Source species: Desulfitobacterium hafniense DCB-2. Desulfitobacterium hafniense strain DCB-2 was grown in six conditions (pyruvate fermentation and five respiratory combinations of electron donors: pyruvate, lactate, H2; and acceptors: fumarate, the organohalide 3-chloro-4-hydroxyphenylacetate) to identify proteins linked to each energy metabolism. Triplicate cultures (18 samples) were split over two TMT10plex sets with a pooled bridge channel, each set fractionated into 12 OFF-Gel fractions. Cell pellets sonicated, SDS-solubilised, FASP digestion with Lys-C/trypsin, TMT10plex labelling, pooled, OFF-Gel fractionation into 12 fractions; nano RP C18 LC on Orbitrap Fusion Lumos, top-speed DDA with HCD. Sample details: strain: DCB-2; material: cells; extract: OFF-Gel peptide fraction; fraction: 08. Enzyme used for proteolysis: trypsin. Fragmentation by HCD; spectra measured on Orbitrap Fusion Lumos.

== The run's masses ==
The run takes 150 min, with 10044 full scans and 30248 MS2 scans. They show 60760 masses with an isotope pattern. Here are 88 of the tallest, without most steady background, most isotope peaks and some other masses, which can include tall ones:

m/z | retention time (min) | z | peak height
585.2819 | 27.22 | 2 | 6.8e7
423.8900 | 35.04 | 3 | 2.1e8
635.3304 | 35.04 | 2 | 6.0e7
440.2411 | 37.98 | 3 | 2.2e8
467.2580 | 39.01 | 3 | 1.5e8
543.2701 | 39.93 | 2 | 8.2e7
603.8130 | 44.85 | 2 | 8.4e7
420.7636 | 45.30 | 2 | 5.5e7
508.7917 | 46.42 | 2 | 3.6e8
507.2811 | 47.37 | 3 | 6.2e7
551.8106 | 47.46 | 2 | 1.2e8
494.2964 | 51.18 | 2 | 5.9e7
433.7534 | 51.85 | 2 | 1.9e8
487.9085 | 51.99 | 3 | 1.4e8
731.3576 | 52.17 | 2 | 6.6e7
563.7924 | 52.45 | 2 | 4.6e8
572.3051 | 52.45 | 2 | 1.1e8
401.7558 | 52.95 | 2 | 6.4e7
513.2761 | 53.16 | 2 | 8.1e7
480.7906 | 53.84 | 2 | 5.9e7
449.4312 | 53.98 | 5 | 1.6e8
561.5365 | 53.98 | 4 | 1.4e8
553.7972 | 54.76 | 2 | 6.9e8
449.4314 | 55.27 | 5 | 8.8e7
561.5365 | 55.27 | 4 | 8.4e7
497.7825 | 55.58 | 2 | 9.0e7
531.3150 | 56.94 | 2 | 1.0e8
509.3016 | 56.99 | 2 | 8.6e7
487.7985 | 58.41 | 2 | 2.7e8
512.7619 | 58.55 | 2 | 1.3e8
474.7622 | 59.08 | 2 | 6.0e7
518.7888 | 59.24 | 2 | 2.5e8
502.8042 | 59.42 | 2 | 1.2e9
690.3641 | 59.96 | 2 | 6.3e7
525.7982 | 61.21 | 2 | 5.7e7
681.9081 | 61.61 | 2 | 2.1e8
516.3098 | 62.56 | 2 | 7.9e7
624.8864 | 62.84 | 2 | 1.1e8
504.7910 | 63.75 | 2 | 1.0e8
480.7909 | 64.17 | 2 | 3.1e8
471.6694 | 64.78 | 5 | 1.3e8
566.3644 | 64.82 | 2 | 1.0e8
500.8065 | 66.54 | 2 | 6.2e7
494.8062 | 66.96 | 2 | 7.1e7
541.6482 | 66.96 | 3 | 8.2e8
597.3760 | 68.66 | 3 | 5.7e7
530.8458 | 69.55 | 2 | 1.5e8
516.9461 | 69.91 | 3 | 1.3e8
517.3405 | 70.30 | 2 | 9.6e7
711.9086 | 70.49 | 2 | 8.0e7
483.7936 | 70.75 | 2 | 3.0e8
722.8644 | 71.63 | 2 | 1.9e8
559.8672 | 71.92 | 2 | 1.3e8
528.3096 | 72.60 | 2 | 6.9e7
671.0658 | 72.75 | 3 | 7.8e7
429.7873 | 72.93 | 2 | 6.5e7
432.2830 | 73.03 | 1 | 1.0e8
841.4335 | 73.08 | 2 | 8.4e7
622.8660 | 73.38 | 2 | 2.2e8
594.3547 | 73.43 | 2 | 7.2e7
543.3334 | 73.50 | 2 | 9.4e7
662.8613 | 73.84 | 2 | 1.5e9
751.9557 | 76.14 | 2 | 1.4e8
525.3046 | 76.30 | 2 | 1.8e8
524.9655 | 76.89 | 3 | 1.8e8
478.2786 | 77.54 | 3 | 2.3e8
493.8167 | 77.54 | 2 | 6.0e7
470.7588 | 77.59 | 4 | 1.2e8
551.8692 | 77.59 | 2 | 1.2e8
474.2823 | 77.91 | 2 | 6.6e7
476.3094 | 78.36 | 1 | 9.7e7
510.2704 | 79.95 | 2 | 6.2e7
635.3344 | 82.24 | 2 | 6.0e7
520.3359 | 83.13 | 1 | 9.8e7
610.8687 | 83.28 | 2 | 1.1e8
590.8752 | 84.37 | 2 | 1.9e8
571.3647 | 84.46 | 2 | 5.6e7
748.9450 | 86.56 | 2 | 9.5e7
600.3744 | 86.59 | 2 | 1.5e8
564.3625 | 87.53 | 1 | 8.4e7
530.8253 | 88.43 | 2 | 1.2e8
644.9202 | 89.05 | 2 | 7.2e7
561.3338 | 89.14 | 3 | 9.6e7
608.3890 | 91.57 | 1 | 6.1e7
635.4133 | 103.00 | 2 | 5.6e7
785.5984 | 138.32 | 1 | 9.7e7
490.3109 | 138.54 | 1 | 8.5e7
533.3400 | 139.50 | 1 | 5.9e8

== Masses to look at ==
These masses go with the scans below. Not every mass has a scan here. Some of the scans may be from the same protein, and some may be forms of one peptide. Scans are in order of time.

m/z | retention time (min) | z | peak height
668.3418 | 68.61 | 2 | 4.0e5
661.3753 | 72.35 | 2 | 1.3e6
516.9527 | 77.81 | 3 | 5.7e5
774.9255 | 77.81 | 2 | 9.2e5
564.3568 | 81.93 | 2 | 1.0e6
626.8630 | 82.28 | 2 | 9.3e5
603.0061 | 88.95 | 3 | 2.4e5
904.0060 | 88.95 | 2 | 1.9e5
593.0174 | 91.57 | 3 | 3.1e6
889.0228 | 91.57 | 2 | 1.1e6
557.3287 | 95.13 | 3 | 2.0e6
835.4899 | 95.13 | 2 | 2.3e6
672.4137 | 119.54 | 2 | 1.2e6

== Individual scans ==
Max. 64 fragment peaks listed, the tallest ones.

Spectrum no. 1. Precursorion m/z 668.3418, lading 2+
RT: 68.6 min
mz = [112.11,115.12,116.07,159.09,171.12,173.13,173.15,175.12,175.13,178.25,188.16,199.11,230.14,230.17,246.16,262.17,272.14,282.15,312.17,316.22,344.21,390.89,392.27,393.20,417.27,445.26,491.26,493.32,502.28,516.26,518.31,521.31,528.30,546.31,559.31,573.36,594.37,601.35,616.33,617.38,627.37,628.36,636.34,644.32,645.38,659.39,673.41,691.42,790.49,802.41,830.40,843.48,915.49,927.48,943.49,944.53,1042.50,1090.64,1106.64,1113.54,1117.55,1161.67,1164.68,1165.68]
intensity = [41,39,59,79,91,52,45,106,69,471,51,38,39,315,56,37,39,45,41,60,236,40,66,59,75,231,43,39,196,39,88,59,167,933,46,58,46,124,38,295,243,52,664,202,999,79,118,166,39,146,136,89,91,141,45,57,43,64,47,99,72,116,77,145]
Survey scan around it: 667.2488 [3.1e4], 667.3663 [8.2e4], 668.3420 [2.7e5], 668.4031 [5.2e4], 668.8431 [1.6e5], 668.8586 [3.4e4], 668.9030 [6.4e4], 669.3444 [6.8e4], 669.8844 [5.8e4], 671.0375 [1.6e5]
Fragment matches:
* 159.09 = imm W
* 175.12 = y1
* 230.17 = tag ion
* 246.16 = y2
* 393.20 = y3
* 516.26 = b3
* 616.33 = a4
* 628.36 = y5-64
* 636.34 = precursor-64(2+)
* 644.32 = b4
* 802.41 = a5
* 830.40 = b5
* 915.49 = a6
* 927.48 = y8-64
* 943.49 = b6
Candidates:
1. (tmt)-DGNQWIM(ox)AR, 80%
Protein: Rhomboid family protein (Dhaf_2772, B8FX77), if the peptide is right

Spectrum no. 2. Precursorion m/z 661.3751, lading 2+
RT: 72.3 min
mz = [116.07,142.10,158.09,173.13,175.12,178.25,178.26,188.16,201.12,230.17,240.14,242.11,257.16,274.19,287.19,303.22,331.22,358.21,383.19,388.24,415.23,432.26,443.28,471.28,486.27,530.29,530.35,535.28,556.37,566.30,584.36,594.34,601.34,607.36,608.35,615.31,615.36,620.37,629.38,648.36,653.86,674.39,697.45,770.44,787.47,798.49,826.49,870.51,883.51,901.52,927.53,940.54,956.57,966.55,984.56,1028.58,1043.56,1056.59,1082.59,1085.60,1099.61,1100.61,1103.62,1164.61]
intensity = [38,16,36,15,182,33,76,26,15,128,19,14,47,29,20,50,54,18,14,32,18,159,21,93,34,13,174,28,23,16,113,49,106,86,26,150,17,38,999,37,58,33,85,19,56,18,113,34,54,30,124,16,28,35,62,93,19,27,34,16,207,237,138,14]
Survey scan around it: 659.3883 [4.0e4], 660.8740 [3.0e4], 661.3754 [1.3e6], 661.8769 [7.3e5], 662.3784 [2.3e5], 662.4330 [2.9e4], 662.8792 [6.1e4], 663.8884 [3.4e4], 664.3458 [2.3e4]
Fragment matches:
* 158.09 = y1-17
* 175.12 = y1
* 230.17 = tag ion
* 257.16 = y2-17
* 274.19 = y2
* 303.22 = a1
* 331.22 = b1
* 358.21 = y3-17
* 388.24 = b2
* 415.23 = y4-17
* 432.26 = y4
* 471.28 = b3-64
* 535.28 = b3
* 584.36 = b4-64
* 620.37 = a4
* 629.38 = precursor-64(2+)
* 648.36 = b4
* 674.39 = y6
* 697.45 = b5-64
* 770.44 = y7-17
* 787.47 = y7
* 826.49 = b6-64
* 870.51 = y8-64
* 883.51 = b7-64
* 927.53 = y9-64
* 984.56 = b8-64
Candidates:
1. (tmt)-TGM(ox)ILEGTVR, 99%
Protein: RNA binding S1 domain protein (Dhaf_1388, B8G2C6)

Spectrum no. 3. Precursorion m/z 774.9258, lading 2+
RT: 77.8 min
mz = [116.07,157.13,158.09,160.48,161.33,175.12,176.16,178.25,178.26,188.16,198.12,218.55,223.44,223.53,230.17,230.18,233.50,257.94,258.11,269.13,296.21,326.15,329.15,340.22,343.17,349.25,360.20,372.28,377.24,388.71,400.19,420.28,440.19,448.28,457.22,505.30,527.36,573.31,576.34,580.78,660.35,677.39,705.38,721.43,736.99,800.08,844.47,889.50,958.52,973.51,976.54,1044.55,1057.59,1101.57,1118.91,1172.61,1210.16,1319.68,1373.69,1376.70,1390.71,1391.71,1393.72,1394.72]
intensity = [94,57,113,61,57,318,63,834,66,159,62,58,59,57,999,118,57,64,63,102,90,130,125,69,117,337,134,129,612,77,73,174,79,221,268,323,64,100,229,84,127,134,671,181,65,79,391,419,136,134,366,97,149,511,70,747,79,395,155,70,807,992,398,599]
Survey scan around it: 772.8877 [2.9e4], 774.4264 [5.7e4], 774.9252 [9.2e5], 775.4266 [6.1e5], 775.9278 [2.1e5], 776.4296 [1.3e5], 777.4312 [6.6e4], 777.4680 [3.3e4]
Fragment matches:
* 158.09 = y1-17
* 175.12 = y1
* 230.17 = tag ion
* 258.11 = int(GAE)
* 329.15 = int(AGAE)
* 343.17 = y3-17
* 349.25 = a1
* 360.20 = y3
* 377.24 = b1
* 420.28 = a2
* 448.28 = b2
* 457.22 = y4-17
* 505.30 = b3
* 573.31 = y5
* 576.34 = b4
* 660.35 = y6
* 677.39 = a5
* 705.38 = b5
* 844.47 = y8
* 889.50 = b7
* 958.52 = b8-18
* 973.51 = y9
* 976.54 = b8
* 1044.55 = y10
* 1057.59 = b9-18
* 1101.57 = y11
* 1172.61 = y12
Candidates:
1. (tmt)-FAGAEAISVNGQR, 99%
Protein: DUF881 domain-containing protein (Dhaf_0148, B8FZD3)

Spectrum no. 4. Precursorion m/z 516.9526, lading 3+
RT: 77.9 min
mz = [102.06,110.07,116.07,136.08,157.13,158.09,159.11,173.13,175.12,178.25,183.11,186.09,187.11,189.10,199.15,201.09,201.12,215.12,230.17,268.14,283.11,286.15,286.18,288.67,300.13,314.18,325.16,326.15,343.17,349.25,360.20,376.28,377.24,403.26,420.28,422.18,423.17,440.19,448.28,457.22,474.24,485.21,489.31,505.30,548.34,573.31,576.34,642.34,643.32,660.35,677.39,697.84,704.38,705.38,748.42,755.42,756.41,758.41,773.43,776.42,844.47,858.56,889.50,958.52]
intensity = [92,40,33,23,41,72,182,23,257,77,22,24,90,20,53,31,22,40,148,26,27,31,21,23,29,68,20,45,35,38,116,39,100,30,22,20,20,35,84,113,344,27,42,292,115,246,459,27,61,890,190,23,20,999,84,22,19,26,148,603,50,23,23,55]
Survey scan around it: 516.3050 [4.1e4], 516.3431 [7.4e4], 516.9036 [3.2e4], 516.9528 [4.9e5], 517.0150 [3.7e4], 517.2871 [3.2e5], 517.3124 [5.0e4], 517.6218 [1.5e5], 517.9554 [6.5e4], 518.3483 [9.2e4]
The same neutral mass as scan 3, in a different charge state and at about the same time. The peaks in common include that scan's b4, b5, b7, y1, y3, y5, y6 and y8.
Fragment matches:
* 102.06 = imm E
* 158.09 = y1-17
* 159.11 = int(SV-28)
* 173.13 = int(IS-28)
* 175.12 = y1
* 183.11 = int(IS-18)
* 186.09 = int(GQ)
* 187.11 = int(SV)
* 201.09 = int(AE)
* 201.12 = int(IS)
* 230.17 = tag ion
* 286.15 = y2-17
* 300.13 = int(NGQ)
* 343.17 = y3-17
* 349.25 = a1
* 360.20 = y3
* 377.24 = b1
* 420.28 = a2
* 448.28 = b2
* 457.22 = y4-17
* 474.24 = y4
* 505.30 = b3
* 548.34 = a4
* 573.31 = y5
* 576.34 = b4
* 642.34 = y6-18
* 643.32 = y6-17
* 660.35 = y6
* 677.39 = a5
* 705.38 = b5
* 748.42 = a6
* 755.42 = y7-18
* 756.41 = y7-17
* 758.41 = b6-18
* 773.43 = y7
* 776.42 = b6
* 844.47 = y8
* 889.50 = b7
* 958.52 = b8-18
Candidates:
1. (tmt)-FAGAEAISVNGQR, 99%
Protein: DUF881 domain-containing protein (Dhaf_0148, B8FZD3)

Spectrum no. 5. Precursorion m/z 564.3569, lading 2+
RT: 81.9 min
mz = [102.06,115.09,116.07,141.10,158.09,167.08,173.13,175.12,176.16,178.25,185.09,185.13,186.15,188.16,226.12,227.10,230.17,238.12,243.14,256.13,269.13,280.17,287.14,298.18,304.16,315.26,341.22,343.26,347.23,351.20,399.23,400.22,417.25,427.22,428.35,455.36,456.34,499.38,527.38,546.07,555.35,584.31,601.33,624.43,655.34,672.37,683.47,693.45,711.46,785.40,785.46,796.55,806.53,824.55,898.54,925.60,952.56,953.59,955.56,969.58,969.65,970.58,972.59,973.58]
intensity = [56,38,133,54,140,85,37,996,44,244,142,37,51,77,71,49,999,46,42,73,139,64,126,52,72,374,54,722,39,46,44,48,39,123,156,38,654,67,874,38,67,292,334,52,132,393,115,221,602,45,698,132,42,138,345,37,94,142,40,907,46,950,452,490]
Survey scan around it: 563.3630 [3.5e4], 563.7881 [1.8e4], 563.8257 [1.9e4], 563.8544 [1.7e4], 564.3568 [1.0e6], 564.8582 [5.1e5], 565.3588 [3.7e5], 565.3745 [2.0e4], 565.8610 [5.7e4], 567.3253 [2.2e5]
Fragment matches:
* 102.06 = imm E
* 158.09 = y1-17
* 167.08 = int(PS-18)
* 175.12 = y1
* 185.09 = int(PS)
* 185.13 = int(IA)
* 230.17 = tag ion
* 238.12 = int(APS-18)
* 243.14 = int(IE)
* 256.13 = int(APS)
* 280.17 = int(PSI-18)
* 287.14 = y2-17
* 298.18 = int(PSI)
* 304.16 = y2
* 315.26 = a1
* 343.26 = b1
* 400.22 = y3-17
* 417.25 = y3
* 427.22 = int(PSIE)
* 428.35 = a2
* 456.34 = b2
* 499.38 = a3
* 527.38 = b3
* 555.35 = precursor-18(2+)
* 584.31 = y5-17
* 601.33 = y5
* 624.43 = b4
* 655.34 = y6-17
* 672.37 = y6
* 683.47 = a5
* 693.45 = b5-18
* 711.46 = b5
* 785.46 = y7
* 796.55 = a6
* 806.53 = b6-18
* 824.55 = b6
* 925.60 = a7
* 953.59 = b7
Candidates:
1. (tmt)-LIAPSIER, 99%
Protein: RNA binding S1 domain protein (Dhaf_1388, B8G2C6)

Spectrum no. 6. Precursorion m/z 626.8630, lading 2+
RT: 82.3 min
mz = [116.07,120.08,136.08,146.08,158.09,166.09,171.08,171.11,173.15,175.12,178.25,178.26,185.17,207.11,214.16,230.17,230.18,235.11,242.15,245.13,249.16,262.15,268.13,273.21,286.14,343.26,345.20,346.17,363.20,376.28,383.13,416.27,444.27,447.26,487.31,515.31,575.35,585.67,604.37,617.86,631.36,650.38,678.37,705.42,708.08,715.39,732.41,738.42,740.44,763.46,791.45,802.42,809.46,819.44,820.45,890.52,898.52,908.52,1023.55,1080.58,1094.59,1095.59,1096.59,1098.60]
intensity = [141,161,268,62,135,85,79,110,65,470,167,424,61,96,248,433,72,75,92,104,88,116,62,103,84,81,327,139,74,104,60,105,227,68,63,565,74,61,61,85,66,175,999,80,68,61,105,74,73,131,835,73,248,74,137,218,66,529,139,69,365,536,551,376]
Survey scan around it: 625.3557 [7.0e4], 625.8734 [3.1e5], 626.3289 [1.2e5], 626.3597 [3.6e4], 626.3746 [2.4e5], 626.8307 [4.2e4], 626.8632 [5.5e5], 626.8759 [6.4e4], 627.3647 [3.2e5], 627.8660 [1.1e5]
Fragment matches:
* 136.08 = imm Y
* 158.09 = y1-17
* 171.11 = int(VA)
* 175.12 = y1
* 207.11 = int(AY-28)
* 230.17 = tag ion
* 235.11 = int(AY)
* 245.13 = y2-17
* 262.15 = y2
* 345.20 = b1
* 346.17 = y3-17
* 363.20 = y3
* 416.27 = a2
* 444.27 = b2
* 447.26 = int(VAYL)
* 487.31 = a3
* 515.31 = b3
* 575.35 = y5
* 617.86 = precursor-18(2+)
* 650.38 = a4
* 678.37 = b4
* 738.42 = y6
* 763.46 = a5
* 791.45 = b5
* 809.46 = y7
* 890.52 = b6
* 908.52 = y8
Candidates:
1. (tmt)-DVAYLVTSR, 99%
Protein: Electron transfer flavoprotein alpha/beta-subunit (Dhaf_2861, B8FXG5)

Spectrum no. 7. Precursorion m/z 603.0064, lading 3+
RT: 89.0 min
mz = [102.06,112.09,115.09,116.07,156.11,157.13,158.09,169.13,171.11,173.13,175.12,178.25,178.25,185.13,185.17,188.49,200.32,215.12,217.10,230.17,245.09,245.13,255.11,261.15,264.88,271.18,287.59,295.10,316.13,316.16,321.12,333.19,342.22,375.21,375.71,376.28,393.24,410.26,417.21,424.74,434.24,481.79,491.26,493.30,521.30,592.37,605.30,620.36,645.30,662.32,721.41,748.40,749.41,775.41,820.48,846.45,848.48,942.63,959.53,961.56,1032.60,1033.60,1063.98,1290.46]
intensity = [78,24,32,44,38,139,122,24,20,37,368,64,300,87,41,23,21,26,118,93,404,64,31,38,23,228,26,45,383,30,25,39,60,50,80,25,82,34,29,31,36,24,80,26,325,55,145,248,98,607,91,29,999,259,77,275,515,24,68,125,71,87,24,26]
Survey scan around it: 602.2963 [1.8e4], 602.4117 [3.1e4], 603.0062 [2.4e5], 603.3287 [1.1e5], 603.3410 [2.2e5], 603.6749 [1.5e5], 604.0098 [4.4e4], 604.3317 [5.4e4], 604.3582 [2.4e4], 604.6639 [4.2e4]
Fragment matches:
* 102.06 = imm E
* 112.09 = imm R-17
* 157.13 = int(IA-28)
* 158.09 = y1-17
* 171.11 = int(IG)
* 175.12 = y1
* 185.13 = int(IA)
* 230.17 = tag ion
* 245.13 = y2-17
* 316.16 = y3-17
* 333.19 = y3
* 393.24 = b1
* 417.21 = y4-17
* 434.24 = y4
* 491.26 = y5
* 493.30 = a2
* 521.30 = b2
* 592.37 = a3
* 605.30 = y6
* 620.36 = b3
* 645.30 = y7-17
* 662.32 = y7
* 721.41 = a4
* 749.41 = b4
* 775.41 = y8
* 820.48 = a5
* 846.45 = y9
* 848.48 = b5
* 959.53 = y10
* 961.56 = b6
* 1032.60 = b7
* 1033.60 = b7 iso1
Candidates:
1. (tmt)-YQVEVIAIGNGTASR, 99%
Protein: RNA binding S1 domain protein (Dhaf_1388, B8G2C6)

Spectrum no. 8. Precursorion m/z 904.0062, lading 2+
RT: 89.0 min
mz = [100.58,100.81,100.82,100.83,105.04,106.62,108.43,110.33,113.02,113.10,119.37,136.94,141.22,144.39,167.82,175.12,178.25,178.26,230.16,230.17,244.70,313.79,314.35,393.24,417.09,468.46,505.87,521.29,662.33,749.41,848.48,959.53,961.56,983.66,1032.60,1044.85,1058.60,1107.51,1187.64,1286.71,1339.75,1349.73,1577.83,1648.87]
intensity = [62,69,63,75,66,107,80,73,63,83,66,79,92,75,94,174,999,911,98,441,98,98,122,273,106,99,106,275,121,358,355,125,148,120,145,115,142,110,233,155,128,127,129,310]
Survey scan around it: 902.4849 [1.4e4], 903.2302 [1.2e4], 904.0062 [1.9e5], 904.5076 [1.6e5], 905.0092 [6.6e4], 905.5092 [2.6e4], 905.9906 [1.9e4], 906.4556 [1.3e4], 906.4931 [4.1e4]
The same neutral mass as scan 7, in a different charge state and at about the same time. Shared peaks include that scan's b2, b4, b5, b6, b7, y1, y7 and y10.
Fragment matches:
* 175.12 = y1
* 230.17 = tag ion
* 393.24 = b1
* 521.29 = b2
* 662.33 = y7
* 749.41 = b4
* 848.48 = b5
* 959.53 = y10
* 961.56 = b6
* 1032.60 = b7
* 1058.60 = y11
* 1187.64 = y12
* 1286.71 = y13
Candidates:
1. (tmt)-YQVEVIAIGNGTASR, 99%
Protein: RNA binding S1 domain protein (Dhaf_1388, B8G2C6)

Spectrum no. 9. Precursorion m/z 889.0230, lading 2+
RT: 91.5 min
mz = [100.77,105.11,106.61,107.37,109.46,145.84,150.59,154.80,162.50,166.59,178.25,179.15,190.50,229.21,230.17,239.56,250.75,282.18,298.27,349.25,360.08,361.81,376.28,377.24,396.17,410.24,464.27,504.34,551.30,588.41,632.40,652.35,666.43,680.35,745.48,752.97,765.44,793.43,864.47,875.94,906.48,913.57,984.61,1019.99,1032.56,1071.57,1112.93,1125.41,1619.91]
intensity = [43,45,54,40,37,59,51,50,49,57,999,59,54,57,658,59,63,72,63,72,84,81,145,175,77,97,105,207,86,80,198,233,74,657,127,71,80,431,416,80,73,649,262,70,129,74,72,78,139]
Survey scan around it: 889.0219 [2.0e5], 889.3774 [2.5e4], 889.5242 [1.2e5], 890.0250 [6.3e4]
Fragment matches:
* 230.17 = tag ion
* 282.18 = int(IAP)
* 349.25 = a1
* 376.28 = y1
* 377.24 = b1
* 410.24 = int(PALQ)
* 464.27 = b2
* 504.34 = y2
* 551.30 = b3
* 632.40 = y3
* 652.35 = a4
* 680.35 = b4
* 745.48 = y4
* 765.44 = a5
* 793.43 = b5
* 864.47 = b6
* 913.57 = y6
* 984.61 = y7
* 1032.56 = b8
Candidates:
1. (tmt)-FSSEIAPALQQK(tmt), 99%
Protein: Large ribosomal subunit protein uL5 (rplE, B8G1X8)

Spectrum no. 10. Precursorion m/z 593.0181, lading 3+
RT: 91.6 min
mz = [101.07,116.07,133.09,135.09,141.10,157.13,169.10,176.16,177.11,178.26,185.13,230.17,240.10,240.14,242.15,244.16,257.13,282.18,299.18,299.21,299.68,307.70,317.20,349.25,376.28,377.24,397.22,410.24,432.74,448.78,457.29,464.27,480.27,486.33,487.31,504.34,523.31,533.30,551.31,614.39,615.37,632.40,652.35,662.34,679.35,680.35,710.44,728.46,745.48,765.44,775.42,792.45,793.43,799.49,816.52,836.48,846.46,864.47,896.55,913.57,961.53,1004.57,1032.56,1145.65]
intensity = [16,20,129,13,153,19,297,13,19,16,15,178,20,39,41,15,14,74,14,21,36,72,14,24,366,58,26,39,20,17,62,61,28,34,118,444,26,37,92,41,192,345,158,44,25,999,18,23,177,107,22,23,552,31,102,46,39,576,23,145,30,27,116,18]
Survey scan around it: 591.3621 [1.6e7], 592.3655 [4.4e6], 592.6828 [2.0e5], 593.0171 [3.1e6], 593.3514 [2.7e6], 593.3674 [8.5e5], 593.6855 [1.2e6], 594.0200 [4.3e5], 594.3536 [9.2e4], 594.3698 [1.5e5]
Same neutral mass as scan 9, in a different charge state and at about the same time. Recurring here: scan 9's b5, b6, b8, y1, y2, y3, y4 and y6.
Fragment matches:
* 101.07 = imm Q
* 141.10 = int(AP-28)
* 157.13 = int(IA-28)
* 169.10 = int(AP)
* 185.13 = int(IA)
* 230.17 = tag ion
* 240.14 = int(APA)
* 242.15 = int(LQ)
* 244.16 = y2-17(2+)
* 257.13 = int(QQ)
* 282.18 = int(IAP)
* 349.25 = a1
* 376.28 = y1
* 377.24 = b1
* 410.24 = int(PALQ)
* 448.78 = y6-17(2+)
* 457.29 = y6(2+)
* 464.27 = b2
* 486.33 = y2-18
* 487.31 = y2-17
* 504.34 = y2
* 523.31 = a3
* 533.30 = b3-18
* 551.31 = b3
* 614.39 = y3-18
* 615.37 = y3-17
* 632.40 = y3
* 652.35 = a4
* 662.34 = b4-18
* 680.35 = b4
* 728.46 = y4-17
* 745.48 = y4
* 765.44 = a5
* 775.42 = b5-18
* 793.43 = b5
* 799.49 = y5-17
* 816.52 = y5
* 836.48 = a6
* 846.46 = b6-18
* 864.47 = b6
* 896.55 = y6-17
* 913.57 = y6
* 961.53 = b7
* 1004.57 = a8
* 1032.56 = b8
* 1145.65 = b9
Candidates:
1. (tmt)-FSSEIAPALQQK(tmt), 99%
Protein: Large ribosomal subunit protein uL5 (rplE, B8G1X8)

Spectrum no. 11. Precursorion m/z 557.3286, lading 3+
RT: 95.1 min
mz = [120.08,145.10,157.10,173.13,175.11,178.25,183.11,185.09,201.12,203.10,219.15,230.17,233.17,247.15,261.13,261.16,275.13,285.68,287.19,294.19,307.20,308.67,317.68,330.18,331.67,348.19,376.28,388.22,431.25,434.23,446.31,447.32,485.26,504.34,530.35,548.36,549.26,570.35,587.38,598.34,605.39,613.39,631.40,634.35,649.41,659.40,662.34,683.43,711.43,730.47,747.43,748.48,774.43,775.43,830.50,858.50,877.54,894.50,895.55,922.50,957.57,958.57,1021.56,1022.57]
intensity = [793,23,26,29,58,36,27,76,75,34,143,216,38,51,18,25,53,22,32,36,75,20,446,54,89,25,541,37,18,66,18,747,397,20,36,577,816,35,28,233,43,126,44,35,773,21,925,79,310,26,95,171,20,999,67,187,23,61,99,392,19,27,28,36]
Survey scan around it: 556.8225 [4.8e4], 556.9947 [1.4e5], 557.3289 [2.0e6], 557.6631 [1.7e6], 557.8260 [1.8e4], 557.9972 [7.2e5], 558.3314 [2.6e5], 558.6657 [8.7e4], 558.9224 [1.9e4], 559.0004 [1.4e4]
Fragment matches:
* 120.08 = imm F
* 173.13 = int(VT-28)
* 175.11 = int(TT-28)
* 183.11 = int(VT-18)
* 185.09 = int(TT-18)
* 201.12 = int(VT)
* 203.10 = int(TT)
* 219.15 = int(FV-28)
* 230.17 = tag ion
* 233.17 = int(IF-28)
* 247.15 = int(FV)
* 261.16 = int(IF)
* 287.19 = b1
* 330.18 = int(FVT-18)
* 348.19 = int(FVT)
* 376.28 = y1
* 434.23 = b2
* 447.32 = y2
* 485.26 = b3-64
* 530.35 = y3-18
* 548.36 = y3
* 549.26 = b3
* 598.34 = b4-64
* 631.40 = y4-18
* 634.35 = a4
* 649.41 = y4
* 662.34 = b4
* 711.43 = b5-64
* 730.47 = y5-18
* 747.43 = a5
* 748.48 = y5
* 775.43 = b5
* 858.50 = b6-64
* 877.54 = y6-18
* 894.50 = a6
* 895.55 = y6
* 922.50 = b6
* 957.57 = b7-64
* 1021.56 = b7
* 1022.57 = b7 iso1
Candidates:
1. (tmt)-GM(ox)DIIFVTTAK(tmt), 99%
Protein: Large ribosomal subunit protein uL5 (rplE, B8G1X8)

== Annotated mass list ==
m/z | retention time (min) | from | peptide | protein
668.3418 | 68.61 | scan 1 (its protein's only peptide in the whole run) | (tmt)-DGNQWIM(ox)AR (uncertain) | Rhomboid family protein (B8FX77), if the peptide is right (rests on one peptide)
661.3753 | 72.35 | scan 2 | (tmt)-TGM(ox)ILEGTVR | RNA binding S1 domain protein (B8G2C6)
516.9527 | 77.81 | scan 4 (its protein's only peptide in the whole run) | (tmt)-FAGAEAISVNGQR | DUF881 domain-containing protein (B8FZD3) (rests on one peptide)
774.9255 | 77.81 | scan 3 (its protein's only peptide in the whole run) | (tmt)-FAGAEAISVNGQR | DUF881 domain-containing protein (B8FZD3) (rests on one peptide)
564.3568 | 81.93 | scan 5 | (tmt)-LIAPSIER | RNA binding S1 domain protein (B8G2C6)
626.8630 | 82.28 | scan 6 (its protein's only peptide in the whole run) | (tmt)-DVAYLVTSR | Electron transfer flavoprotein alpha/beta-subunit (B8FXG5) (rests on one peptide)
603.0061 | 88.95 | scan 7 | (tmt)-YQVEVIAIGNGTASR | RNA binding S1 domain protein (B8G2C6)
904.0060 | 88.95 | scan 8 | (tmt)-YQVEVIAIGNGTASR | RNA binding S1 domain protein (B8G2C6)
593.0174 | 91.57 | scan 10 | (tmt)-FSSEIAPALQQK(tmt) | rplE
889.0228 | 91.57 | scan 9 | (tmt)-FSSEIAPALQQK(tmt) | rplE
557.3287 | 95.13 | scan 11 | (tmt)-GM(ox)DIIFVTTAK(tmt) | rplE
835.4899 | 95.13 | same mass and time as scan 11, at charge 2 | (tmt)-GM(ox)DIIFVTTAK(tmt) | rplE
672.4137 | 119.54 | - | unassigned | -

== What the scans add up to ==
- Scans 2, 5, 7 and 8: 3 peptides of RNA binding S1 domain protein (Dhaf_1388, B8G2C6). These scans cover residues 271-278, 365-379 and 641-650 of its 721 residues.
- Scans 9, 10 and 11: 2 peptides of Large ribosomal subunit protein uL5 (rplE, B8G1X8). These scans cover residues 8-19 and 151-161 of its 179 residues.